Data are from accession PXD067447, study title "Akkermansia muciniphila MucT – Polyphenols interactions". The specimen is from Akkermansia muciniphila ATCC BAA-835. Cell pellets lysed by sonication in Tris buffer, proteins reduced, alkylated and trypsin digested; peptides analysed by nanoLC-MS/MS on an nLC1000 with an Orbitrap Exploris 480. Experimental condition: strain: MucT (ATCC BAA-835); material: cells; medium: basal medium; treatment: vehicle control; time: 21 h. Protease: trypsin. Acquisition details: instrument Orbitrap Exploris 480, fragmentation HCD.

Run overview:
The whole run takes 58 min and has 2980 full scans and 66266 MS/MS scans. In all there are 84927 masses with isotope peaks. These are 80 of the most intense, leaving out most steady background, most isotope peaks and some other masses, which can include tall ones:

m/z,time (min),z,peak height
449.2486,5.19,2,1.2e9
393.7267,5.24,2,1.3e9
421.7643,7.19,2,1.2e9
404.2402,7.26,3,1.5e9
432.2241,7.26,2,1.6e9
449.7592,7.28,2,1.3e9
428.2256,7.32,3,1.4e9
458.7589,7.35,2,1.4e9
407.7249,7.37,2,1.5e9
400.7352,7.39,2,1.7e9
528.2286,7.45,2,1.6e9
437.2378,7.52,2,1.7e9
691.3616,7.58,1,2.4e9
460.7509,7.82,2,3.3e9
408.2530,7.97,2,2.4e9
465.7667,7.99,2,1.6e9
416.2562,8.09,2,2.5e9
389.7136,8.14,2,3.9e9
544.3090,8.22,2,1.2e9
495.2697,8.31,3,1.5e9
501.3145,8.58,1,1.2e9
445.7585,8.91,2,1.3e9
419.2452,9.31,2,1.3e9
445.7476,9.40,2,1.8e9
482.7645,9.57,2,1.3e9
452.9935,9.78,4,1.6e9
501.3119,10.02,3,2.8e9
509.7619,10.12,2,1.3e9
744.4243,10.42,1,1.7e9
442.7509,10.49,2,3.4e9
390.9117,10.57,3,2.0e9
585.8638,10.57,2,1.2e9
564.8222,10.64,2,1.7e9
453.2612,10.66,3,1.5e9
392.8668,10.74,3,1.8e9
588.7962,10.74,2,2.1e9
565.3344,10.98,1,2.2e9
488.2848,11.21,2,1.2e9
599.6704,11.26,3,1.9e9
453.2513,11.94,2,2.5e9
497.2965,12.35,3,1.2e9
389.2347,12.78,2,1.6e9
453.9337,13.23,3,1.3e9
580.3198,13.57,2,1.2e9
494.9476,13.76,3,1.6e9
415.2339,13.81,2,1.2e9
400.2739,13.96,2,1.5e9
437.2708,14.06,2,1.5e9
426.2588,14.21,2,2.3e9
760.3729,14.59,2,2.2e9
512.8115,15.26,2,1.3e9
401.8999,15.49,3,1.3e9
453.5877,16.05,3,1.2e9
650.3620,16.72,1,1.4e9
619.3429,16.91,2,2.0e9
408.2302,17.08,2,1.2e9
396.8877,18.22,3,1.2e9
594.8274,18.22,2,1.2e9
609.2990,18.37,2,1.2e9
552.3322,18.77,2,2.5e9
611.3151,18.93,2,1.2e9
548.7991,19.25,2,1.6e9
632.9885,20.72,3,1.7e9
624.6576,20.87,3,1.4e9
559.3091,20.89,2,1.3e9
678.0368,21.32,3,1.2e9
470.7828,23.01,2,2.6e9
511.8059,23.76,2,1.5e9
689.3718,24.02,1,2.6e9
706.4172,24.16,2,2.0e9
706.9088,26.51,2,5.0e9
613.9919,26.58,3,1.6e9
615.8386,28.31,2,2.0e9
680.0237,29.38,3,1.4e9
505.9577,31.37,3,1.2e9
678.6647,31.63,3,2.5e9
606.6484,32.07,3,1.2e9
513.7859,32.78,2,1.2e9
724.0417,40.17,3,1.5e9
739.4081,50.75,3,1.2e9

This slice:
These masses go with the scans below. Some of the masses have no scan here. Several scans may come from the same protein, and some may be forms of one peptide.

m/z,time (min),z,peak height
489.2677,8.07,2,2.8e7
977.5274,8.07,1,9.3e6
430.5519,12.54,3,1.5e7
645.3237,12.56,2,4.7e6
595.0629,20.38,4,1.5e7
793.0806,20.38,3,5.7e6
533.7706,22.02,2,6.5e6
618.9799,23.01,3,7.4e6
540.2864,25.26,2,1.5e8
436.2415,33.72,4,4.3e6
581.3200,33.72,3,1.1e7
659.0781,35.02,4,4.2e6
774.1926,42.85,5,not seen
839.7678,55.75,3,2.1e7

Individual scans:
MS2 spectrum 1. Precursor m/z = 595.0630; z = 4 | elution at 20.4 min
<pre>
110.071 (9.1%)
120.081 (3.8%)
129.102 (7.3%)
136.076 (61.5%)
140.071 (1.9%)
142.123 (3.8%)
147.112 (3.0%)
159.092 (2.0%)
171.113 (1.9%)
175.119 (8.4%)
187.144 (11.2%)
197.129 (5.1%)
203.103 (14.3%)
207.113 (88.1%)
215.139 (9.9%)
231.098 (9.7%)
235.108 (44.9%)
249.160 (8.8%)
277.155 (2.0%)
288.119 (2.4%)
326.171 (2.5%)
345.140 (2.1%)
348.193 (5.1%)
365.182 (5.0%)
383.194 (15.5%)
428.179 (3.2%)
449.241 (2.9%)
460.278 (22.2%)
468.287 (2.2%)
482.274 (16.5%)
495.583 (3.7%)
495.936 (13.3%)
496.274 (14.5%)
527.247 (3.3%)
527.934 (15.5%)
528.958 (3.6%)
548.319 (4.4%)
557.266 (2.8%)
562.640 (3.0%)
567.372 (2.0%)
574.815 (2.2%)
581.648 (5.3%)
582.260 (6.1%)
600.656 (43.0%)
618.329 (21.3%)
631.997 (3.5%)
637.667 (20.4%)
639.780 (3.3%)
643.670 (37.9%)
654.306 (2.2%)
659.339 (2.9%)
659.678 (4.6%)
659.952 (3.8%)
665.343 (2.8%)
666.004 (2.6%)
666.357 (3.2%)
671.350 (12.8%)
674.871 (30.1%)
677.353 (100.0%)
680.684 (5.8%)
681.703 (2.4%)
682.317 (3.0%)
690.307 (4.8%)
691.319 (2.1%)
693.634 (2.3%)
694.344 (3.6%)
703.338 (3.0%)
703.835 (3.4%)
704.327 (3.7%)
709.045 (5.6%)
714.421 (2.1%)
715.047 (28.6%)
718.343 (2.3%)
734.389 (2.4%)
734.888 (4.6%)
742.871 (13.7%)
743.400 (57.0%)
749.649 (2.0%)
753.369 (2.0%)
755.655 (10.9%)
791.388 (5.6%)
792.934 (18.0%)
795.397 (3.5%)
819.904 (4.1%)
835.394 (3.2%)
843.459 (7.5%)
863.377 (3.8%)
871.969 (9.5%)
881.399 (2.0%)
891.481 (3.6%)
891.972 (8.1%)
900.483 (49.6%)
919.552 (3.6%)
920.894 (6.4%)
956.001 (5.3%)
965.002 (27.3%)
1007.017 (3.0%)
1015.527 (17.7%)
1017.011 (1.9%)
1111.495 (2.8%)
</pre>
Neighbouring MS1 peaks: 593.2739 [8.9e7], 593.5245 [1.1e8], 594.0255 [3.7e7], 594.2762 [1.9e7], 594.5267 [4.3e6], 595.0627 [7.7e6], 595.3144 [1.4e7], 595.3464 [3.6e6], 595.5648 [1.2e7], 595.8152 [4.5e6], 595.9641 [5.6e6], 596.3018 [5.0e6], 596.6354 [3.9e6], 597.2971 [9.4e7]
Peak labels:
175.119	y1
548.319	y4
919.552	y7
460.278	y7^2+
574.815	y9^2+
618.329	y10^2+
674.871	y11^2+
743.400	y12^2+
495.936	y12^3+
792.934	y13^2+
528.958	y13^3+
843.459	y14^2+
562.640	y14^3+
871.969	y15^2+
581.648	y15^3+
900.483	y16^2+
600.656	y16^3+
965.002	y17^2+
643.670	y17^3+
1015.527	y18^2+
677.353	y18^3+
715.047	y19^3+
235.108	b2
348.193	b3
449.241	b4
666.357	y11-17^2+
734.389	y12-18^2+
734.888	y12-17^2+
891.481	y16-18^2+
891.972	y16-17^2+
956.001	y17-18^2+
1007.017	y18-17^2+
207.113	a2
187.144	internal IT-28
197.129	internal IT-18
203.103	internal TE-28
215.139	internal IT
231.098	internal TE
249.160	internal YI-28
277.155	internal YI
288.119	internal TEG
345.140	internal TEGG
110.071	Imm-H
136.076	Imm-Y
496.274	y12^3+ M+1
Possible sequences:
#1 AYITEGGTVHLSNDSKRPYLR | very high
Source protein: Signal peptidase I (Amuc_1465, B2UL14)

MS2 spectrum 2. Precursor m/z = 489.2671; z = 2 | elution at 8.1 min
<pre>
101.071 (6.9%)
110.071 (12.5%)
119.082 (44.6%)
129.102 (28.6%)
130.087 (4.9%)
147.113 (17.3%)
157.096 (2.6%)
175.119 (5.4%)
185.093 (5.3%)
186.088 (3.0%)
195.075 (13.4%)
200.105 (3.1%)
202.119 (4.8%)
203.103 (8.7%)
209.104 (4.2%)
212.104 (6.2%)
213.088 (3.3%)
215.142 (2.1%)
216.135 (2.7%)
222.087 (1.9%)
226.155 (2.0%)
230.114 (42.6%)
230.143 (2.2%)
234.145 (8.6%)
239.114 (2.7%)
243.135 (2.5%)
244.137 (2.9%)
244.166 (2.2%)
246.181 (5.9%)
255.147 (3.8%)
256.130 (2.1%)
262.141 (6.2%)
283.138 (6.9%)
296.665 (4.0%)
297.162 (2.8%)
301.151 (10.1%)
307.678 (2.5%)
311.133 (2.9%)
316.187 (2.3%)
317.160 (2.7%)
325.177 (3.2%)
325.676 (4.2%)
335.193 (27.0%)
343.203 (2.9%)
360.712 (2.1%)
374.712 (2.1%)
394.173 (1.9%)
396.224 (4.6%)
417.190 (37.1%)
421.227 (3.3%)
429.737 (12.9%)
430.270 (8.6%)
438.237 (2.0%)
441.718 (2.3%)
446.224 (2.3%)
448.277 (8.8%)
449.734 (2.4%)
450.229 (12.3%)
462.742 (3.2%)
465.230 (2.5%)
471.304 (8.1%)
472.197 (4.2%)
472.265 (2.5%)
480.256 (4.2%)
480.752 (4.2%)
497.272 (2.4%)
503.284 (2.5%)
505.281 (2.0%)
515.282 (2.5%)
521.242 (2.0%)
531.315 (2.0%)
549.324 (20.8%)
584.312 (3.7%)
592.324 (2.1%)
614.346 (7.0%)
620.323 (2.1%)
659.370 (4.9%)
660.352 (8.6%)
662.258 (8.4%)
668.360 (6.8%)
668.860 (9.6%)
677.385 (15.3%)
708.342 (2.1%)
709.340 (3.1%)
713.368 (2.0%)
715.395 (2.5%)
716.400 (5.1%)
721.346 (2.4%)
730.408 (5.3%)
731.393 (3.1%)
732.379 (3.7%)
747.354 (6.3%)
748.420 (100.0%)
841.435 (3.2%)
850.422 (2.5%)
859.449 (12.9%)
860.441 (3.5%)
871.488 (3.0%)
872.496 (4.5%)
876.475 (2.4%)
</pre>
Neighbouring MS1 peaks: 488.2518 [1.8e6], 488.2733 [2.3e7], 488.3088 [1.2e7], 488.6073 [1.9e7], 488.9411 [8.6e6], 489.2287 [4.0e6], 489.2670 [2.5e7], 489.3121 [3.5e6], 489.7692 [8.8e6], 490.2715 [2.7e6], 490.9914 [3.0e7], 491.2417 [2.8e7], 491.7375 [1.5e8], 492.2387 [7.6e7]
Peak labels:
147.113	y1
234.145	y2
335.193	y3
448.277	y4
549.324	y5
677.385	y6
748.420	y7
374.712	y7^2+
876.475	y8
230.114	b2
301.151	b3
129.102	y1-18
130.087	y1-17
216.135	y2-18
430.270	y4-18
531.315	y5-18
659.370	y6-18
660.352	y6-17
730.408	y7-18
731.393	y7-17
859.449	y8-17
429.737	y8-18^2+
212.104	b2-18
213.088	b2-17
283.138	b3-18
202.119	a2
480.256	prec-18^2+
480.752	prec-17^2+
200.105	internal QA
316.187	internal TIT
101.071	Imm-Q
Possible sequences:
#1 TQAQTITSK | very high
Source protein: Phytoene/squalene synthase family protein (CXU09_02260, A0AAP8NMZ4)

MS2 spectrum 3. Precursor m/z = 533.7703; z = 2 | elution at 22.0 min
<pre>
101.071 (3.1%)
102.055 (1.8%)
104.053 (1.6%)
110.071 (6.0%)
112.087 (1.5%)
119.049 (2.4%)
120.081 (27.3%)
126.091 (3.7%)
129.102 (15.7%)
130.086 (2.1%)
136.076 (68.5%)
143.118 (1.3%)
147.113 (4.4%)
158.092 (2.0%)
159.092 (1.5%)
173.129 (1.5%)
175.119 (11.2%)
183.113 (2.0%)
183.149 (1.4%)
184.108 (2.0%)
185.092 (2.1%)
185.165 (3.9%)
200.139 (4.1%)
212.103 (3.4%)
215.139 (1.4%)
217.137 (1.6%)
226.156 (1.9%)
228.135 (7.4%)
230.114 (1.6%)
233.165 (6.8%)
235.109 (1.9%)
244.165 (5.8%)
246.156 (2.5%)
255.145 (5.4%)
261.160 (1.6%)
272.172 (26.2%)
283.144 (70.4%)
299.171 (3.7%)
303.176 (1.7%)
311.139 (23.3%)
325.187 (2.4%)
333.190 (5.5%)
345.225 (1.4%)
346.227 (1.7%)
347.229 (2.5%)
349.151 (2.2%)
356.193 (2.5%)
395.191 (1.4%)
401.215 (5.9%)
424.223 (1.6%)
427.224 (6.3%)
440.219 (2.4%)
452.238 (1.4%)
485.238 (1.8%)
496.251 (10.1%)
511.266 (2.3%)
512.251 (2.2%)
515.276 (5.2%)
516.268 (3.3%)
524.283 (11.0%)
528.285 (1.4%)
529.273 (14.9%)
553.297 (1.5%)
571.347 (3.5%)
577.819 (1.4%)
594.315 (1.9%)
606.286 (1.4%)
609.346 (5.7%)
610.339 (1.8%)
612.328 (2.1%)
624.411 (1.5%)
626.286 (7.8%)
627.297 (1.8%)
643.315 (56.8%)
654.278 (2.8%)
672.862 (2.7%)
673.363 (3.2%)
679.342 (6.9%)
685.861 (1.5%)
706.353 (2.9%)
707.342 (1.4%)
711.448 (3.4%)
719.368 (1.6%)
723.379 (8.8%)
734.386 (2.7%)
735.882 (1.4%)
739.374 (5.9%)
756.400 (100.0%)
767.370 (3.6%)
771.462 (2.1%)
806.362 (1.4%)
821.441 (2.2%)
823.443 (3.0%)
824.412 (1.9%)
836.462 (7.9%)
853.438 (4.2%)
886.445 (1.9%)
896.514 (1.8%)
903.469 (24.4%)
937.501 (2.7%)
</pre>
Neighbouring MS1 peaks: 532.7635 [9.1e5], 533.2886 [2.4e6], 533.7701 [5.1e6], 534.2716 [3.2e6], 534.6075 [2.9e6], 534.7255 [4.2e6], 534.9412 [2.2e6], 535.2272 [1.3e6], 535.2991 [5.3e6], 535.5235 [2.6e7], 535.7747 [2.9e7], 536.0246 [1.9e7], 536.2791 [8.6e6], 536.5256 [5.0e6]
Peak labels:
175.119	y1
272.172	y2
401.215	y3
529.273	y4
643.315	y5
756.400	y6
903.469	y7
452.238	y7^2+
311.139	b2
424.223	b3
158.092	y1-17
255.145	y2-17
511.266	y4-18
512.251	y4-17
626.286	y5-17
739.374	y6-17
886.445	y7-17
283.144	a2
200.139	internal LN-28
228.135	internal LN
233.165	internal FL-28
261.160	internal FL
356.193	internal LNQ
485.238	internal LNQE
101.071	Imm-Q
102.055	Imm-E
112.087	Imm-R-17
120.081	Imm-F
136.076	Imm-Y
Possible sequences:
#1 YFLNQEPR | very high
Source protein: Signal peptidase I (Amuc_1465, B2UL14)

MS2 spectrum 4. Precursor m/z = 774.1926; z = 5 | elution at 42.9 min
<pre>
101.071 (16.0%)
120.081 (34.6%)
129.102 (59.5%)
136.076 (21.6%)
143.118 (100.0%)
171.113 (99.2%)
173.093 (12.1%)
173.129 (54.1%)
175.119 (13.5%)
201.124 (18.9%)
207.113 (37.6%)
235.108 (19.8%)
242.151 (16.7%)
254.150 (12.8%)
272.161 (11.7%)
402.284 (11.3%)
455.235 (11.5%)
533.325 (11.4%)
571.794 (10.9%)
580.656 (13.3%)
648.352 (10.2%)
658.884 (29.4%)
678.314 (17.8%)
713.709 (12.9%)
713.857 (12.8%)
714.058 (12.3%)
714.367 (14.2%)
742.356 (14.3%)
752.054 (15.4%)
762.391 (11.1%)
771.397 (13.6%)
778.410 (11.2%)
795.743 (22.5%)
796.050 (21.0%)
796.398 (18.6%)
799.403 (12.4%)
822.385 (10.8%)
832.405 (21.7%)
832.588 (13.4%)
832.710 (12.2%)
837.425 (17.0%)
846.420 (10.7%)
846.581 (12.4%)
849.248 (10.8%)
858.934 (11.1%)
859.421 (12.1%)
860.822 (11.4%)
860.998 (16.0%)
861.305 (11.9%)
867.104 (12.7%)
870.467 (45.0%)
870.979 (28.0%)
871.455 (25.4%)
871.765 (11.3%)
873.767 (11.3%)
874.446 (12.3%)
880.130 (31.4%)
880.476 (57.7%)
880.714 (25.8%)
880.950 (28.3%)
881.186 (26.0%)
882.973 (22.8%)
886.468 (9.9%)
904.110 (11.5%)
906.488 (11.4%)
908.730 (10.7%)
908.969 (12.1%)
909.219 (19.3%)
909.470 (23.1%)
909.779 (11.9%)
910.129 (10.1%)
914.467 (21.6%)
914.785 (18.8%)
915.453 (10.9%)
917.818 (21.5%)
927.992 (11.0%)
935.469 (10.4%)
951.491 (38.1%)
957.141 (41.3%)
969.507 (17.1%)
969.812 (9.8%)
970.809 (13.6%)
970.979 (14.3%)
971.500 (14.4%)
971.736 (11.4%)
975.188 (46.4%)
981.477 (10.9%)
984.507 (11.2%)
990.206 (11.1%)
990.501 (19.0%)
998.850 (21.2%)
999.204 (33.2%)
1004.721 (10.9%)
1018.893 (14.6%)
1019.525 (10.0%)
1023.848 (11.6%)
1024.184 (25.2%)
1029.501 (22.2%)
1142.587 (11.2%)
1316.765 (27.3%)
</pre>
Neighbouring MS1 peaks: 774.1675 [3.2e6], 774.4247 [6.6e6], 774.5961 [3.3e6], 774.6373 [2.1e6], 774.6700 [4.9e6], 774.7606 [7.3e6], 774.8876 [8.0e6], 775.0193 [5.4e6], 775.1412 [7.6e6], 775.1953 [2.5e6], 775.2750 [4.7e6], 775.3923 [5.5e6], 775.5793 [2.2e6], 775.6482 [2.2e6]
Peak labels: none made
Possible sequences: no reliable match

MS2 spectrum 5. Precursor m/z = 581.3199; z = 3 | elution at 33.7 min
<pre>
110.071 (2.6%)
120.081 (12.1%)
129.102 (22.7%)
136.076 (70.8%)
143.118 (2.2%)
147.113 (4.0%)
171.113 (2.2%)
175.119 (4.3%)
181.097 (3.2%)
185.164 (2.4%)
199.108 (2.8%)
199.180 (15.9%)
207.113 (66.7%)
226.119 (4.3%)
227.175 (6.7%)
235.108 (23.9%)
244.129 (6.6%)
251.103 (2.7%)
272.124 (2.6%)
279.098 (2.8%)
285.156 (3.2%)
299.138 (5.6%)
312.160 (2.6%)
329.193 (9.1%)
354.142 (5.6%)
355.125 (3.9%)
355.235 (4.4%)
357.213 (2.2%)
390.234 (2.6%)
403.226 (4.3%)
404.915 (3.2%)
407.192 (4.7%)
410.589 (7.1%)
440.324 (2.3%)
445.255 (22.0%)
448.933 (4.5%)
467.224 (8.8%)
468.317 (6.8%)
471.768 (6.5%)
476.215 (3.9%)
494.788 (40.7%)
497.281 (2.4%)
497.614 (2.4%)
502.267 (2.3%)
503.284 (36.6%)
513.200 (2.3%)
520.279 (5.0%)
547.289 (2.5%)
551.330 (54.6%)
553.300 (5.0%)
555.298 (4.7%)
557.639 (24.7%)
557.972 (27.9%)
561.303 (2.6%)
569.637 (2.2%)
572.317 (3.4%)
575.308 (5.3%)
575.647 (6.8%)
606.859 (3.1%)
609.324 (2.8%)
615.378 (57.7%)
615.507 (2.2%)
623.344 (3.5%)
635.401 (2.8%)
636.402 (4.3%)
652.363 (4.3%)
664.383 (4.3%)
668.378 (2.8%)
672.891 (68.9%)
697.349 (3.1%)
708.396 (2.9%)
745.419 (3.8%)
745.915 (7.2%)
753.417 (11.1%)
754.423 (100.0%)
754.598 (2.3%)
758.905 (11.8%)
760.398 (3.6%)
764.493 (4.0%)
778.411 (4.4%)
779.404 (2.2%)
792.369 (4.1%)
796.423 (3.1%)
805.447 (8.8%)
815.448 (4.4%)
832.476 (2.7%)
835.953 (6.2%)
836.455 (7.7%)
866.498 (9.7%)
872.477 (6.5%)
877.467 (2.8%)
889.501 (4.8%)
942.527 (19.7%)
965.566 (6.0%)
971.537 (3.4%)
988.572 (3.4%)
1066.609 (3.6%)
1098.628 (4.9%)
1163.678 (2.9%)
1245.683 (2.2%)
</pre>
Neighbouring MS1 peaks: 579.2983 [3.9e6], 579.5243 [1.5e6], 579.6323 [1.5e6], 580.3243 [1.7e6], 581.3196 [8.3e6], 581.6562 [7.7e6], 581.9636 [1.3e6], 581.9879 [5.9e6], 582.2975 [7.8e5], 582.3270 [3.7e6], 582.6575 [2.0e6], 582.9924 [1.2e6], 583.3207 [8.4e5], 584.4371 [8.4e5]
Peak labels:
175.119	y1
329.193	y3
832.476	y7
889.501	y8
445.255	y8^2+
988.572	y9
494.788	y9^2+
551.330	y10^2+
615.378	y11^2+
672.891	y12^2+
448.933	y12^3+
754.423	y13^2+
503.284	y13^3+
835.953	y14^2+
557.639	y14^3+
235.108	b2
513.200	b4
555.298	y5-17
668.378	y6-17
815.448	y7-17
872.477	y8-17
971.537	y9-17
606.859	y11-17^2+
664.383	y12-17^2+
745.419	y13-18^2+
745.915	y13-17^2+
207.113	a2
575.647	prec-17^3+
244.129	internal DK
251.103	internal YD-28
279.098	internal YD
357.213	internal DKL
407.192	internal YDK
520.279	internal YDKL
120.081	Imm-F
136.076	Imm-Y
557.972	y14^3+ M+1
836.455	y14^2+ M+1
Possible sequences:
#1 AYYDKLVGFLSRPGR | very high
Source protein: Phytoene/squalene synthase family protein (CXU09_02260, A0AAP8NMZ4)

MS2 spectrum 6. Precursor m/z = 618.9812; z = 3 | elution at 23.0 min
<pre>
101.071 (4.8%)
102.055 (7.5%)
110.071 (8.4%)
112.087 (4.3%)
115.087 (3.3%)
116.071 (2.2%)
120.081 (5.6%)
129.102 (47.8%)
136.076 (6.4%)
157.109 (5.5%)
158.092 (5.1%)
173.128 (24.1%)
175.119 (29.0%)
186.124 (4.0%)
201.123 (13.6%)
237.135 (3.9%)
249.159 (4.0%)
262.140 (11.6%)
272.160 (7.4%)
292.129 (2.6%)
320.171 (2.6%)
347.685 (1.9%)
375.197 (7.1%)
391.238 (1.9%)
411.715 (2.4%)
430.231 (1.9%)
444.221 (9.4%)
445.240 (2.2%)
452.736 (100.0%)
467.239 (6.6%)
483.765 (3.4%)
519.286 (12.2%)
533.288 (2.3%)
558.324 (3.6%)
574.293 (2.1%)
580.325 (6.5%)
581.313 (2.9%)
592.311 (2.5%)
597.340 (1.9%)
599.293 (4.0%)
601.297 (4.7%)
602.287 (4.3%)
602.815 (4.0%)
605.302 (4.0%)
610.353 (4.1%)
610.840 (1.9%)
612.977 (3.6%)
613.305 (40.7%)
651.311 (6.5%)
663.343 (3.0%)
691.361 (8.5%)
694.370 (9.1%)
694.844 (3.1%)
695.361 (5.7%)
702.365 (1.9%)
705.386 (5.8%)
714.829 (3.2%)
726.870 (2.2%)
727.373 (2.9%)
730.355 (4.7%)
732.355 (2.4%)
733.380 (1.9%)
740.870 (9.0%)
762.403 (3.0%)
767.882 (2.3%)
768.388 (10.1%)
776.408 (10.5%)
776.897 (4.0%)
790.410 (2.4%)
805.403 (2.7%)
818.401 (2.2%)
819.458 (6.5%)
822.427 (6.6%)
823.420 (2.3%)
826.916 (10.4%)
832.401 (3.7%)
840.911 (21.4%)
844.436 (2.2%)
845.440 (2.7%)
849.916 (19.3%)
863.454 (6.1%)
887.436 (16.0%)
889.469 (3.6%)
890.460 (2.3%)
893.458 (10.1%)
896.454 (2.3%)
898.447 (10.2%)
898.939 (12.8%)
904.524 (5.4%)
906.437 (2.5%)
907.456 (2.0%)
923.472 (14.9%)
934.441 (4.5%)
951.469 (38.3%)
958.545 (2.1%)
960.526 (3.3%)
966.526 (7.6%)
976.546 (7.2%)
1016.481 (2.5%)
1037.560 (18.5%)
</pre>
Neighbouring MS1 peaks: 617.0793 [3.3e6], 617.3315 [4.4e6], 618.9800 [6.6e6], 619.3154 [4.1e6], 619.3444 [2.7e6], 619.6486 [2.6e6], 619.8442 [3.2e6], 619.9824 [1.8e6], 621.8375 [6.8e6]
Peak labels:
175.119	y1
375.197	y3
651.311	y5
452.736	y7^2+
694.844	y11^2+
768.388	y12^2+
849.916	y13^2+
320.171	b2
467.239	b3
580.325	b4
694.370	b5
347.685	b5^2+
822.427	b6
411.715	b6^2+
951.469	b7
602.815	b9^2+
740.870	b11^2+
840.911	b13^2+
157.109	y1-18
158.092	y1-17
887.436	y7-17
444.221	y7-17^2+
1016.481	y8-17
805.403	b6-17
934.441	b7-17
732.355	b11-17^2+
767.882	b12-17^2+
832.401	b13-17^2+
923.472	a7
612.977	prec-18^3+
613.305	prec-17^3+
730.355	internal PRFEAE
101.071	Imm-Q
102.055	Imm-E
112.087	Imm-R-17
120.081	Imm-F
136.076	Imm-Y
Possible sequences:
#1 RYFLNQEPRFEAER | very high
Source protein: Signal peptidase I (Amuc_1465, B2UL14)
Further peaks fit a co-eluting peptide: TVAFKASSALKD (2+, m/z 619.34): b2 201.123, y2 262.140, b3 272.160, y7 691.361, y8 819.458, y9 966.526, b10 976.546, y10 1037.560

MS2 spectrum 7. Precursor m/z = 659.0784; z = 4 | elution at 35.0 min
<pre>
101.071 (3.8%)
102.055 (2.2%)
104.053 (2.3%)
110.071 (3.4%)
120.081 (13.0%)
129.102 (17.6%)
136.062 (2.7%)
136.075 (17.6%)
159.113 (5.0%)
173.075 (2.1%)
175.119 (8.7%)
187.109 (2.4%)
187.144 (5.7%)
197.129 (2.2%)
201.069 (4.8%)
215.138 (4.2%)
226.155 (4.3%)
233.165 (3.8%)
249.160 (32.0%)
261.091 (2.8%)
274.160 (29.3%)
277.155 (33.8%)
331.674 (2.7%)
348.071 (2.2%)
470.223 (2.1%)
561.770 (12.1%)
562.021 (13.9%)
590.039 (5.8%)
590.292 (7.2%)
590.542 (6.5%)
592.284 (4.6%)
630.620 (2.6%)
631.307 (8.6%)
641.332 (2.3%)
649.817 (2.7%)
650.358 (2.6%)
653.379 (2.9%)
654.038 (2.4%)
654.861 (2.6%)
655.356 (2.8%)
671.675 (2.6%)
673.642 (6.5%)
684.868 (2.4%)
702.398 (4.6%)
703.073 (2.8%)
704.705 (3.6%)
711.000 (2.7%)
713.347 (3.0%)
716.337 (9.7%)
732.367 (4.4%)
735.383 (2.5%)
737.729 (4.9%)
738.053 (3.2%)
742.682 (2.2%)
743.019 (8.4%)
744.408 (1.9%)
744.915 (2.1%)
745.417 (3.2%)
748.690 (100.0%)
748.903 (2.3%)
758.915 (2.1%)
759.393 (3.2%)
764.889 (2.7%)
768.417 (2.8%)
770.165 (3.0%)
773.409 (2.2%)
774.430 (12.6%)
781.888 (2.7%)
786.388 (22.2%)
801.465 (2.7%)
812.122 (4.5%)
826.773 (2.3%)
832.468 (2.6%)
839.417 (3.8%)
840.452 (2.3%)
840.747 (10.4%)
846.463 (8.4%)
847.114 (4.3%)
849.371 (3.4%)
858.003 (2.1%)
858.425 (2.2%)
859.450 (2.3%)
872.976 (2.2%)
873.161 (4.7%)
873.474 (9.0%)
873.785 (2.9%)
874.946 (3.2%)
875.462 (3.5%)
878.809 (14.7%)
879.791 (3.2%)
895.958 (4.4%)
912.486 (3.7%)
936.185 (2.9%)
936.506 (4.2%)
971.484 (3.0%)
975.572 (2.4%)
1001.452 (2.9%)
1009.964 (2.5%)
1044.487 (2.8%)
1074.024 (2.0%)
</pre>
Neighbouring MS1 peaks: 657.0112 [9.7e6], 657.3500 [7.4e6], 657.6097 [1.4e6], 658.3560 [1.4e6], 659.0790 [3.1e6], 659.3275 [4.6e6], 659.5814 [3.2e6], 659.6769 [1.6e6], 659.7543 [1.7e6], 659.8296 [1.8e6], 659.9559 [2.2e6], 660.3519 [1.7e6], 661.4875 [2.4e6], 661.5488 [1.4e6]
Peak labels:
175.119	y1
274.160	y4^2+
331.674	y5^2+
764.889	y12^2+
592.284	y14^3+
630.620	y15^3+
1009.964	y16^2+
673.642	y16^3+
716.337	y17^3+
748.690	y18^3+
561.770	y18^4+
786.388	y19^3+
590.039	y19^4+
840.747	y20^3+
277.155	b2
859.450	b7
1001.452	y16-17^2+
249.160	a2
187.144	internal TL-28
197.129	internal TL-18
215.138	internal TL
226.155	internal PK
470.223	internal PKED
102.055	Imm-E
104.053	Imm-M
120.081	Imm-F
136.075	Imm-Y
562.021	y18^4+ M+1
590.292	y19^4+ M+1
590.542	y19^4+ M+2
Possible sequences:
#1 IYLPKEDMDRFGYTLEDLRCR | very high
Source protein: Phytoene/squalene synthase family protein (CXU09_02260, A0AAP8NMZ4)

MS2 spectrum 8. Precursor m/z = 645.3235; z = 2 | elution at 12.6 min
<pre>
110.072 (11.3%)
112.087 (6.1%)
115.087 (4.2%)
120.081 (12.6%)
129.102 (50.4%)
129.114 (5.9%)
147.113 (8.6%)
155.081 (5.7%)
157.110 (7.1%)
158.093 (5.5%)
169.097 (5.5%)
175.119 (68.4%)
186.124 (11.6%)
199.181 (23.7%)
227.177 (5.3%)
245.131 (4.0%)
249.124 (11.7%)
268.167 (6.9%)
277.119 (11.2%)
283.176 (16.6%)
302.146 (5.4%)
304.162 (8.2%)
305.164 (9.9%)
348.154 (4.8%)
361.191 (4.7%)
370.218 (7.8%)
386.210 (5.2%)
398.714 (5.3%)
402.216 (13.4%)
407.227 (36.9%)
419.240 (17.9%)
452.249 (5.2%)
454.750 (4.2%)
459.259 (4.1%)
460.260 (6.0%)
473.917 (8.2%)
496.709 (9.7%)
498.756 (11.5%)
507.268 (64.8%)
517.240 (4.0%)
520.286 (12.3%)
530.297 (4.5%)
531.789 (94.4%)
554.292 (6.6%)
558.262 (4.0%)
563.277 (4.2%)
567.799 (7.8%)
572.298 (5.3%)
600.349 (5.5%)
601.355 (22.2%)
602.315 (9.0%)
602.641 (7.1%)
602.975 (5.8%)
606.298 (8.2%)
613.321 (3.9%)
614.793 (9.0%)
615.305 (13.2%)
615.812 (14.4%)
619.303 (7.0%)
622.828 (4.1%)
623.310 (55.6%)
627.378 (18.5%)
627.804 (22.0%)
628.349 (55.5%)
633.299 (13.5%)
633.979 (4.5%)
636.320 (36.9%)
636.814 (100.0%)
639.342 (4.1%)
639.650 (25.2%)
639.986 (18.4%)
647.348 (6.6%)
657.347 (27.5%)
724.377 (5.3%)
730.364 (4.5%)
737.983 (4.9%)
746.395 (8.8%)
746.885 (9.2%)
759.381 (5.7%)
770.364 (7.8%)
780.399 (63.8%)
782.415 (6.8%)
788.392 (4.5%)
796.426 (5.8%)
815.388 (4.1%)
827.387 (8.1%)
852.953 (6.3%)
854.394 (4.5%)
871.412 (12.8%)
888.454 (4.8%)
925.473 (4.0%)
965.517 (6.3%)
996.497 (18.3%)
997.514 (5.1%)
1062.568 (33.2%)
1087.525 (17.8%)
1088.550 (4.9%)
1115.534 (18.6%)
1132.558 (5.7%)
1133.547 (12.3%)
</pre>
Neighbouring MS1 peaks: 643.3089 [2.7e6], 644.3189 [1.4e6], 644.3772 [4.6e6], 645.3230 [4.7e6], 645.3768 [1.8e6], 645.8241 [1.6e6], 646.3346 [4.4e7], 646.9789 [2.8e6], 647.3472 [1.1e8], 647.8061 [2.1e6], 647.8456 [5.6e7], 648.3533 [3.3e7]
Peak labels:
175.119	y1
419.240	y3
520.286	y4
657.347	y5
407.227	y6^2+
507.268	y8^2+
277.119	b2
348.154	b3
633.299	b5
770.364	b6
871.412	b7
1115.534	b9
558.262	b9^2+
157.110	y1-18
158.093	y1-17
305.164	y2-17
402.216	y3-17
639.342	y5-18
796.426	y6-17
398.714	y6-17^2+
925.473	y7-17
996.497	y8-17
498.756	y8-17^2+
563.277	y9-17^2+
249.124	a2
1087.525	a9
636.320	prec-18^2+
636.814	prec-17^2+
110.072	Imm-H
112.087	Imm-R-17
120.081	Imm-F
129.114	Imm-R
Possible sequences:
#1 FEAERHTPFR | very high
Source protein: Signal peptidase I (Amuc_1465, B2UL14)

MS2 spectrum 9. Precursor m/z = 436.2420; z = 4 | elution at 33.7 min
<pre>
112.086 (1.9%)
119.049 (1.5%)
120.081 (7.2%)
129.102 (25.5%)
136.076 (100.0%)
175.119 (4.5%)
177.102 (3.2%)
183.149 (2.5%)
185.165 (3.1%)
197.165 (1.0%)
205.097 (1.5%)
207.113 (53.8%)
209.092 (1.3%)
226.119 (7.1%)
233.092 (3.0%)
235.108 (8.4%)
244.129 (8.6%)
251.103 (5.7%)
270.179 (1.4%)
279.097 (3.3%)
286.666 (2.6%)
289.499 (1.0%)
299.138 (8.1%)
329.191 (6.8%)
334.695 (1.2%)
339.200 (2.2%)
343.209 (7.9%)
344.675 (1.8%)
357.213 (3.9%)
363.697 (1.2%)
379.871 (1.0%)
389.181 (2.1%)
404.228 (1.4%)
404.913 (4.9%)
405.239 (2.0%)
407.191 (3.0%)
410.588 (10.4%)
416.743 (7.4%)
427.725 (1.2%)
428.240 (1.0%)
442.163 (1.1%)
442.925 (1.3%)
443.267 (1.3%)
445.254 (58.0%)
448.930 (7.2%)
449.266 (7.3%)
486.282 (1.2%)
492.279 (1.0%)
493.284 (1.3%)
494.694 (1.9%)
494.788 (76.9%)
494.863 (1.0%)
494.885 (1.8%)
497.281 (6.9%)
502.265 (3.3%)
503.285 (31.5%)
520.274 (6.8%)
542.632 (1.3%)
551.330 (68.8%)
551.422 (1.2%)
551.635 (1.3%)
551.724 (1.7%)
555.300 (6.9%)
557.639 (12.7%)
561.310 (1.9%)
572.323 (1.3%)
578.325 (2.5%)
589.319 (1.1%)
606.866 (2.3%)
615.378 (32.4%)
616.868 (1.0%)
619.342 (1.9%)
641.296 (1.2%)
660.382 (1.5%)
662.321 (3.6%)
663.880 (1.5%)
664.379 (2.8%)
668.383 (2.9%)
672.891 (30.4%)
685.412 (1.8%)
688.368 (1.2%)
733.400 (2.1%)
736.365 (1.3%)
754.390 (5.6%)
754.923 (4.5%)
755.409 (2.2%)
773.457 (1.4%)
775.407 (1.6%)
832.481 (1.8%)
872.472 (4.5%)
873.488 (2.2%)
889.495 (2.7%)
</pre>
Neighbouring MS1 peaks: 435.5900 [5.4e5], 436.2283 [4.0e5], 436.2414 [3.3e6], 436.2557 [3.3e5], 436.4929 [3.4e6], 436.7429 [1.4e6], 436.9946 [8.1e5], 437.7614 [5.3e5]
The same neutral mass as scan 5, in a different charge state and at about the same time. The peaks in common include scan 5's y8^2+, y9^2+, y10^2+, y11^2+, y12^2+, y12^3+, y13^3+ and y14^3+.
Peak labels:
175.119	y1
329.191	y3
572.323	y5
286.666	y5^2+
685.412	y6
343.209	y6^2+
832.481	y7
416.743	y7^2+
889.495	y8
445.254	y8^2+
494.788	y9^2+
551.330	y10^2+
615.378	y11^2+
410.588	y11^3+
672.891	y12^2+
448.930	y12^3+
503.285	y13^3+
557.639	y14^3+
235.108	b2
641.296	b5
555.300	y5-17
668.383	y6-17
334.695	y6-17^2+
872.472	y8-17
606.866	y11-17^2+
663.880	y12-18^2+
664.379	y12-17^2+
736.365	b6-18
775.407	b14-18^2+
207.113	a2
177.102	internal GF-28
205.097	internal GF
244.129	internal DK
251.103	internal YD-28
270.179	internal LVG
279.097	internal YD
357.213	internal DKL
407.191	internal YDK
442.163	internal YYD
520.274	internal YDKL
112.086	Imm-R-17
120.081	Imm-F
136.076	Imm-Y
449.266	y12^3+ M+1
Possible sequences:
#1 AYYDKLVGFLSRPGR | very high
Source protein: Phytoene/squalene synthase family protein (CXU09_02260, A0AAP8NMZ4)

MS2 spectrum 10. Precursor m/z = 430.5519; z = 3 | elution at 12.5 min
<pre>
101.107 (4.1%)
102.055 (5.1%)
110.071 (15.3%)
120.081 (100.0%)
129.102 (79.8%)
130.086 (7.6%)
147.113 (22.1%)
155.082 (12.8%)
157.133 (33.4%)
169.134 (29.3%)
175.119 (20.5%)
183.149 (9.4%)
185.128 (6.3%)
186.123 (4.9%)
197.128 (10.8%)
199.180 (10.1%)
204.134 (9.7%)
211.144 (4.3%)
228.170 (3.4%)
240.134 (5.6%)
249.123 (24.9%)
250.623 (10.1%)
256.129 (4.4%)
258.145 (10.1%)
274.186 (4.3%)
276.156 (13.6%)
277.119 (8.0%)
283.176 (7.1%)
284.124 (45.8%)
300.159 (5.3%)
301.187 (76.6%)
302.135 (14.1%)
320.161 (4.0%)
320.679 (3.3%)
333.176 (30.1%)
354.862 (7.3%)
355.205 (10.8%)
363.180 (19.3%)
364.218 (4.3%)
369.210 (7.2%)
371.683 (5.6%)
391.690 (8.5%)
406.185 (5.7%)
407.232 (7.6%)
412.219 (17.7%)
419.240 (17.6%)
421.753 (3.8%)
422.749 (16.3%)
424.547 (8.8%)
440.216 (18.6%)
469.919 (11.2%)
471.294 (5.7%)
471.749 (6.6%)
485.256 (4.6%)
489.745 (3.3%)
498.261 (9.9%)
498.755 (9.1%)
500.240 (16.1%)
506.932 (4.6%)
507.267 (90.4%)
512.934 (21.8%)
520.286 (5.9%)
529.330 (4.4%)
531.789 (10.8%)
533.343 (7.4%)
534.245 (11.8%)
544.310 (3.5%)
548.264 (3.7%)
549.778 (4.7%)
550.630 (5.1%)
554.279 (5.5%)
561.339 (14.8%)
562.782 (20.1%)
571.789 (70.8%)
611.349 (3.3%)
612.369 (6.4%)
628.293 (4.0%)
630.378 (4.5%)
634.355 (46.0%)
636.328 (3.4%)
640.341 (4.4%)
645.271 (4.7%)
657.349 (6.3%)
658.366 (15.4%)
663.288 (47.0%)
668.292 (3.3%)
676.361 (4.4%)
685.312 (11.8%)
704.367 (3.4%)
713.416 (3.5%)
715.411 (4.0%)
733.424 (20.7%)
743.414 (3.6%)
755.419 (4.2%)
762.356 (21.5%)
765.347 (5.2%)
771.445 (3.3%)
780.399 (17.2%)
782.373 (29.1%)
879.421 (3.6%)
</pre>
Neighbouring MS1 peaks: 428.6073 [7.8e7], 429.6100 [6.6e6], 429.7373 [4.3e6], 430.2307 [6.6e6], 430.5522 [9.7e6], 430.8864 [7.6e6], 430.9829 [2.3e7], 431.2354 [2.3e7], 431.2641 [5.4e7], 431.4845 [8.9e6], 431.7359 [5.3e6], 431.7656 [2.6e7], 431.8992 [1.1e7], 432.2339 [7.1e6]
Same neutral mass as scan 8, in a different charge state and at about the same time. Recurring here: scan 8's b2, y1, y3, y4, y5, y6^2+ and y8^2+.
Peak labels:
175.119	y1
419.240	y3
520.286	y4
657.349	y5
407.232	y6^2+
471.749	y7^2+
507.267	y8^2+
571.789	y9^2+
277.119	b2
498.261	y8-18^2+
498.755	y8-17^2+
562.782	y9-18^2+
249.123	a2
320.161	a3
424.547	prec-18^3+
102.055	Imm-E
110.071	Imm-H
120.081	Imm-F
Possible sequences:
#1 FEAERHTPFR | very high
Source protein: Signal peptidase I (Amuc_1465, B2UL14)
Further peaks fit a co-eluting peptide: KVYGIPGK (2+, m/z 431.26): y1 147.113, y2 204.134, b2 228.170, y3 301.187, y5 471.294, b5 561.339, y6 634.355, b7 715.411, y7 733.424

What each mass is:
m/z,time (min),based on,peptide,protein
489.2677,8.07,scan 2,TQAQTITSK,Phytoene/squalene synthase family protein (A0AAP8NMZ4)
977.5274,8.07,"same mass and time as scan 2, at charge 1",TQAQTITSK,Phytoene/squalene synthase family protein (A0AAP8NMZ4)
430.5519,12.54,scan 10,FEAERHTPFR,Signal peptidase I (B2UL14)
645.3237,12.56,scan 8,FEAERHTPFR,Signal peptidase I (B2UL14)
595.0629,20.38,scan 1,AYITEGGTVHLSNDSKRPYLR,Signal peptidase I (B2UL14)
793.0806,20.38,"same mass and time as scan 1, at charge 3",AYITEGGTVHLSNDSKRPYLR,Signal peptidase I (B2UL14)
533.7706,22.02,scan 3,YFLNQEPR,Signal peptidase I (B2UL14)
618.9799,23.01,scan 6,RYFLNQEPRFEAER,Signal peptidase I (B2UL14)
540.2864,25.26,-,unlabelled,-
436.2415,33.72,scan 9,AYYDKLVGFLSRPGR,Phytoene/squalene synthase family protein (A0AAP8NMZ4)
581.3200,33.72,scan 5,AYYDKLVGFLSRPGR,Phytoene/squalene synthase family protein (A0AAP8NMZ4)
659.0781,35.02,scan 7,IYLPKEDMDRFGYTLEDLRCR,Phytoene/squalene synthase family protein (A0AAP8NMZ4)
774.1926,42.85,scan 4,unlabelled,-
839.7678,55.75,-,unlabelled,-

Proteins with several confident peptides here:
- Scans 1, 3, 6, 8 and 10: 4 peptides of Signal peptidase I (Amuc_1465, B2UL14). These scans cover residues 224-242 and 364-384 of its 431 residues.
- Scans 2, 5, 7 and 9: 3 peptides of Phytoene/squalene synthase family protein (CXU09_02260, A0AAP8NMZ4). These scans cover residues 2-10, 171-191 and 288-302 of its 311 residues.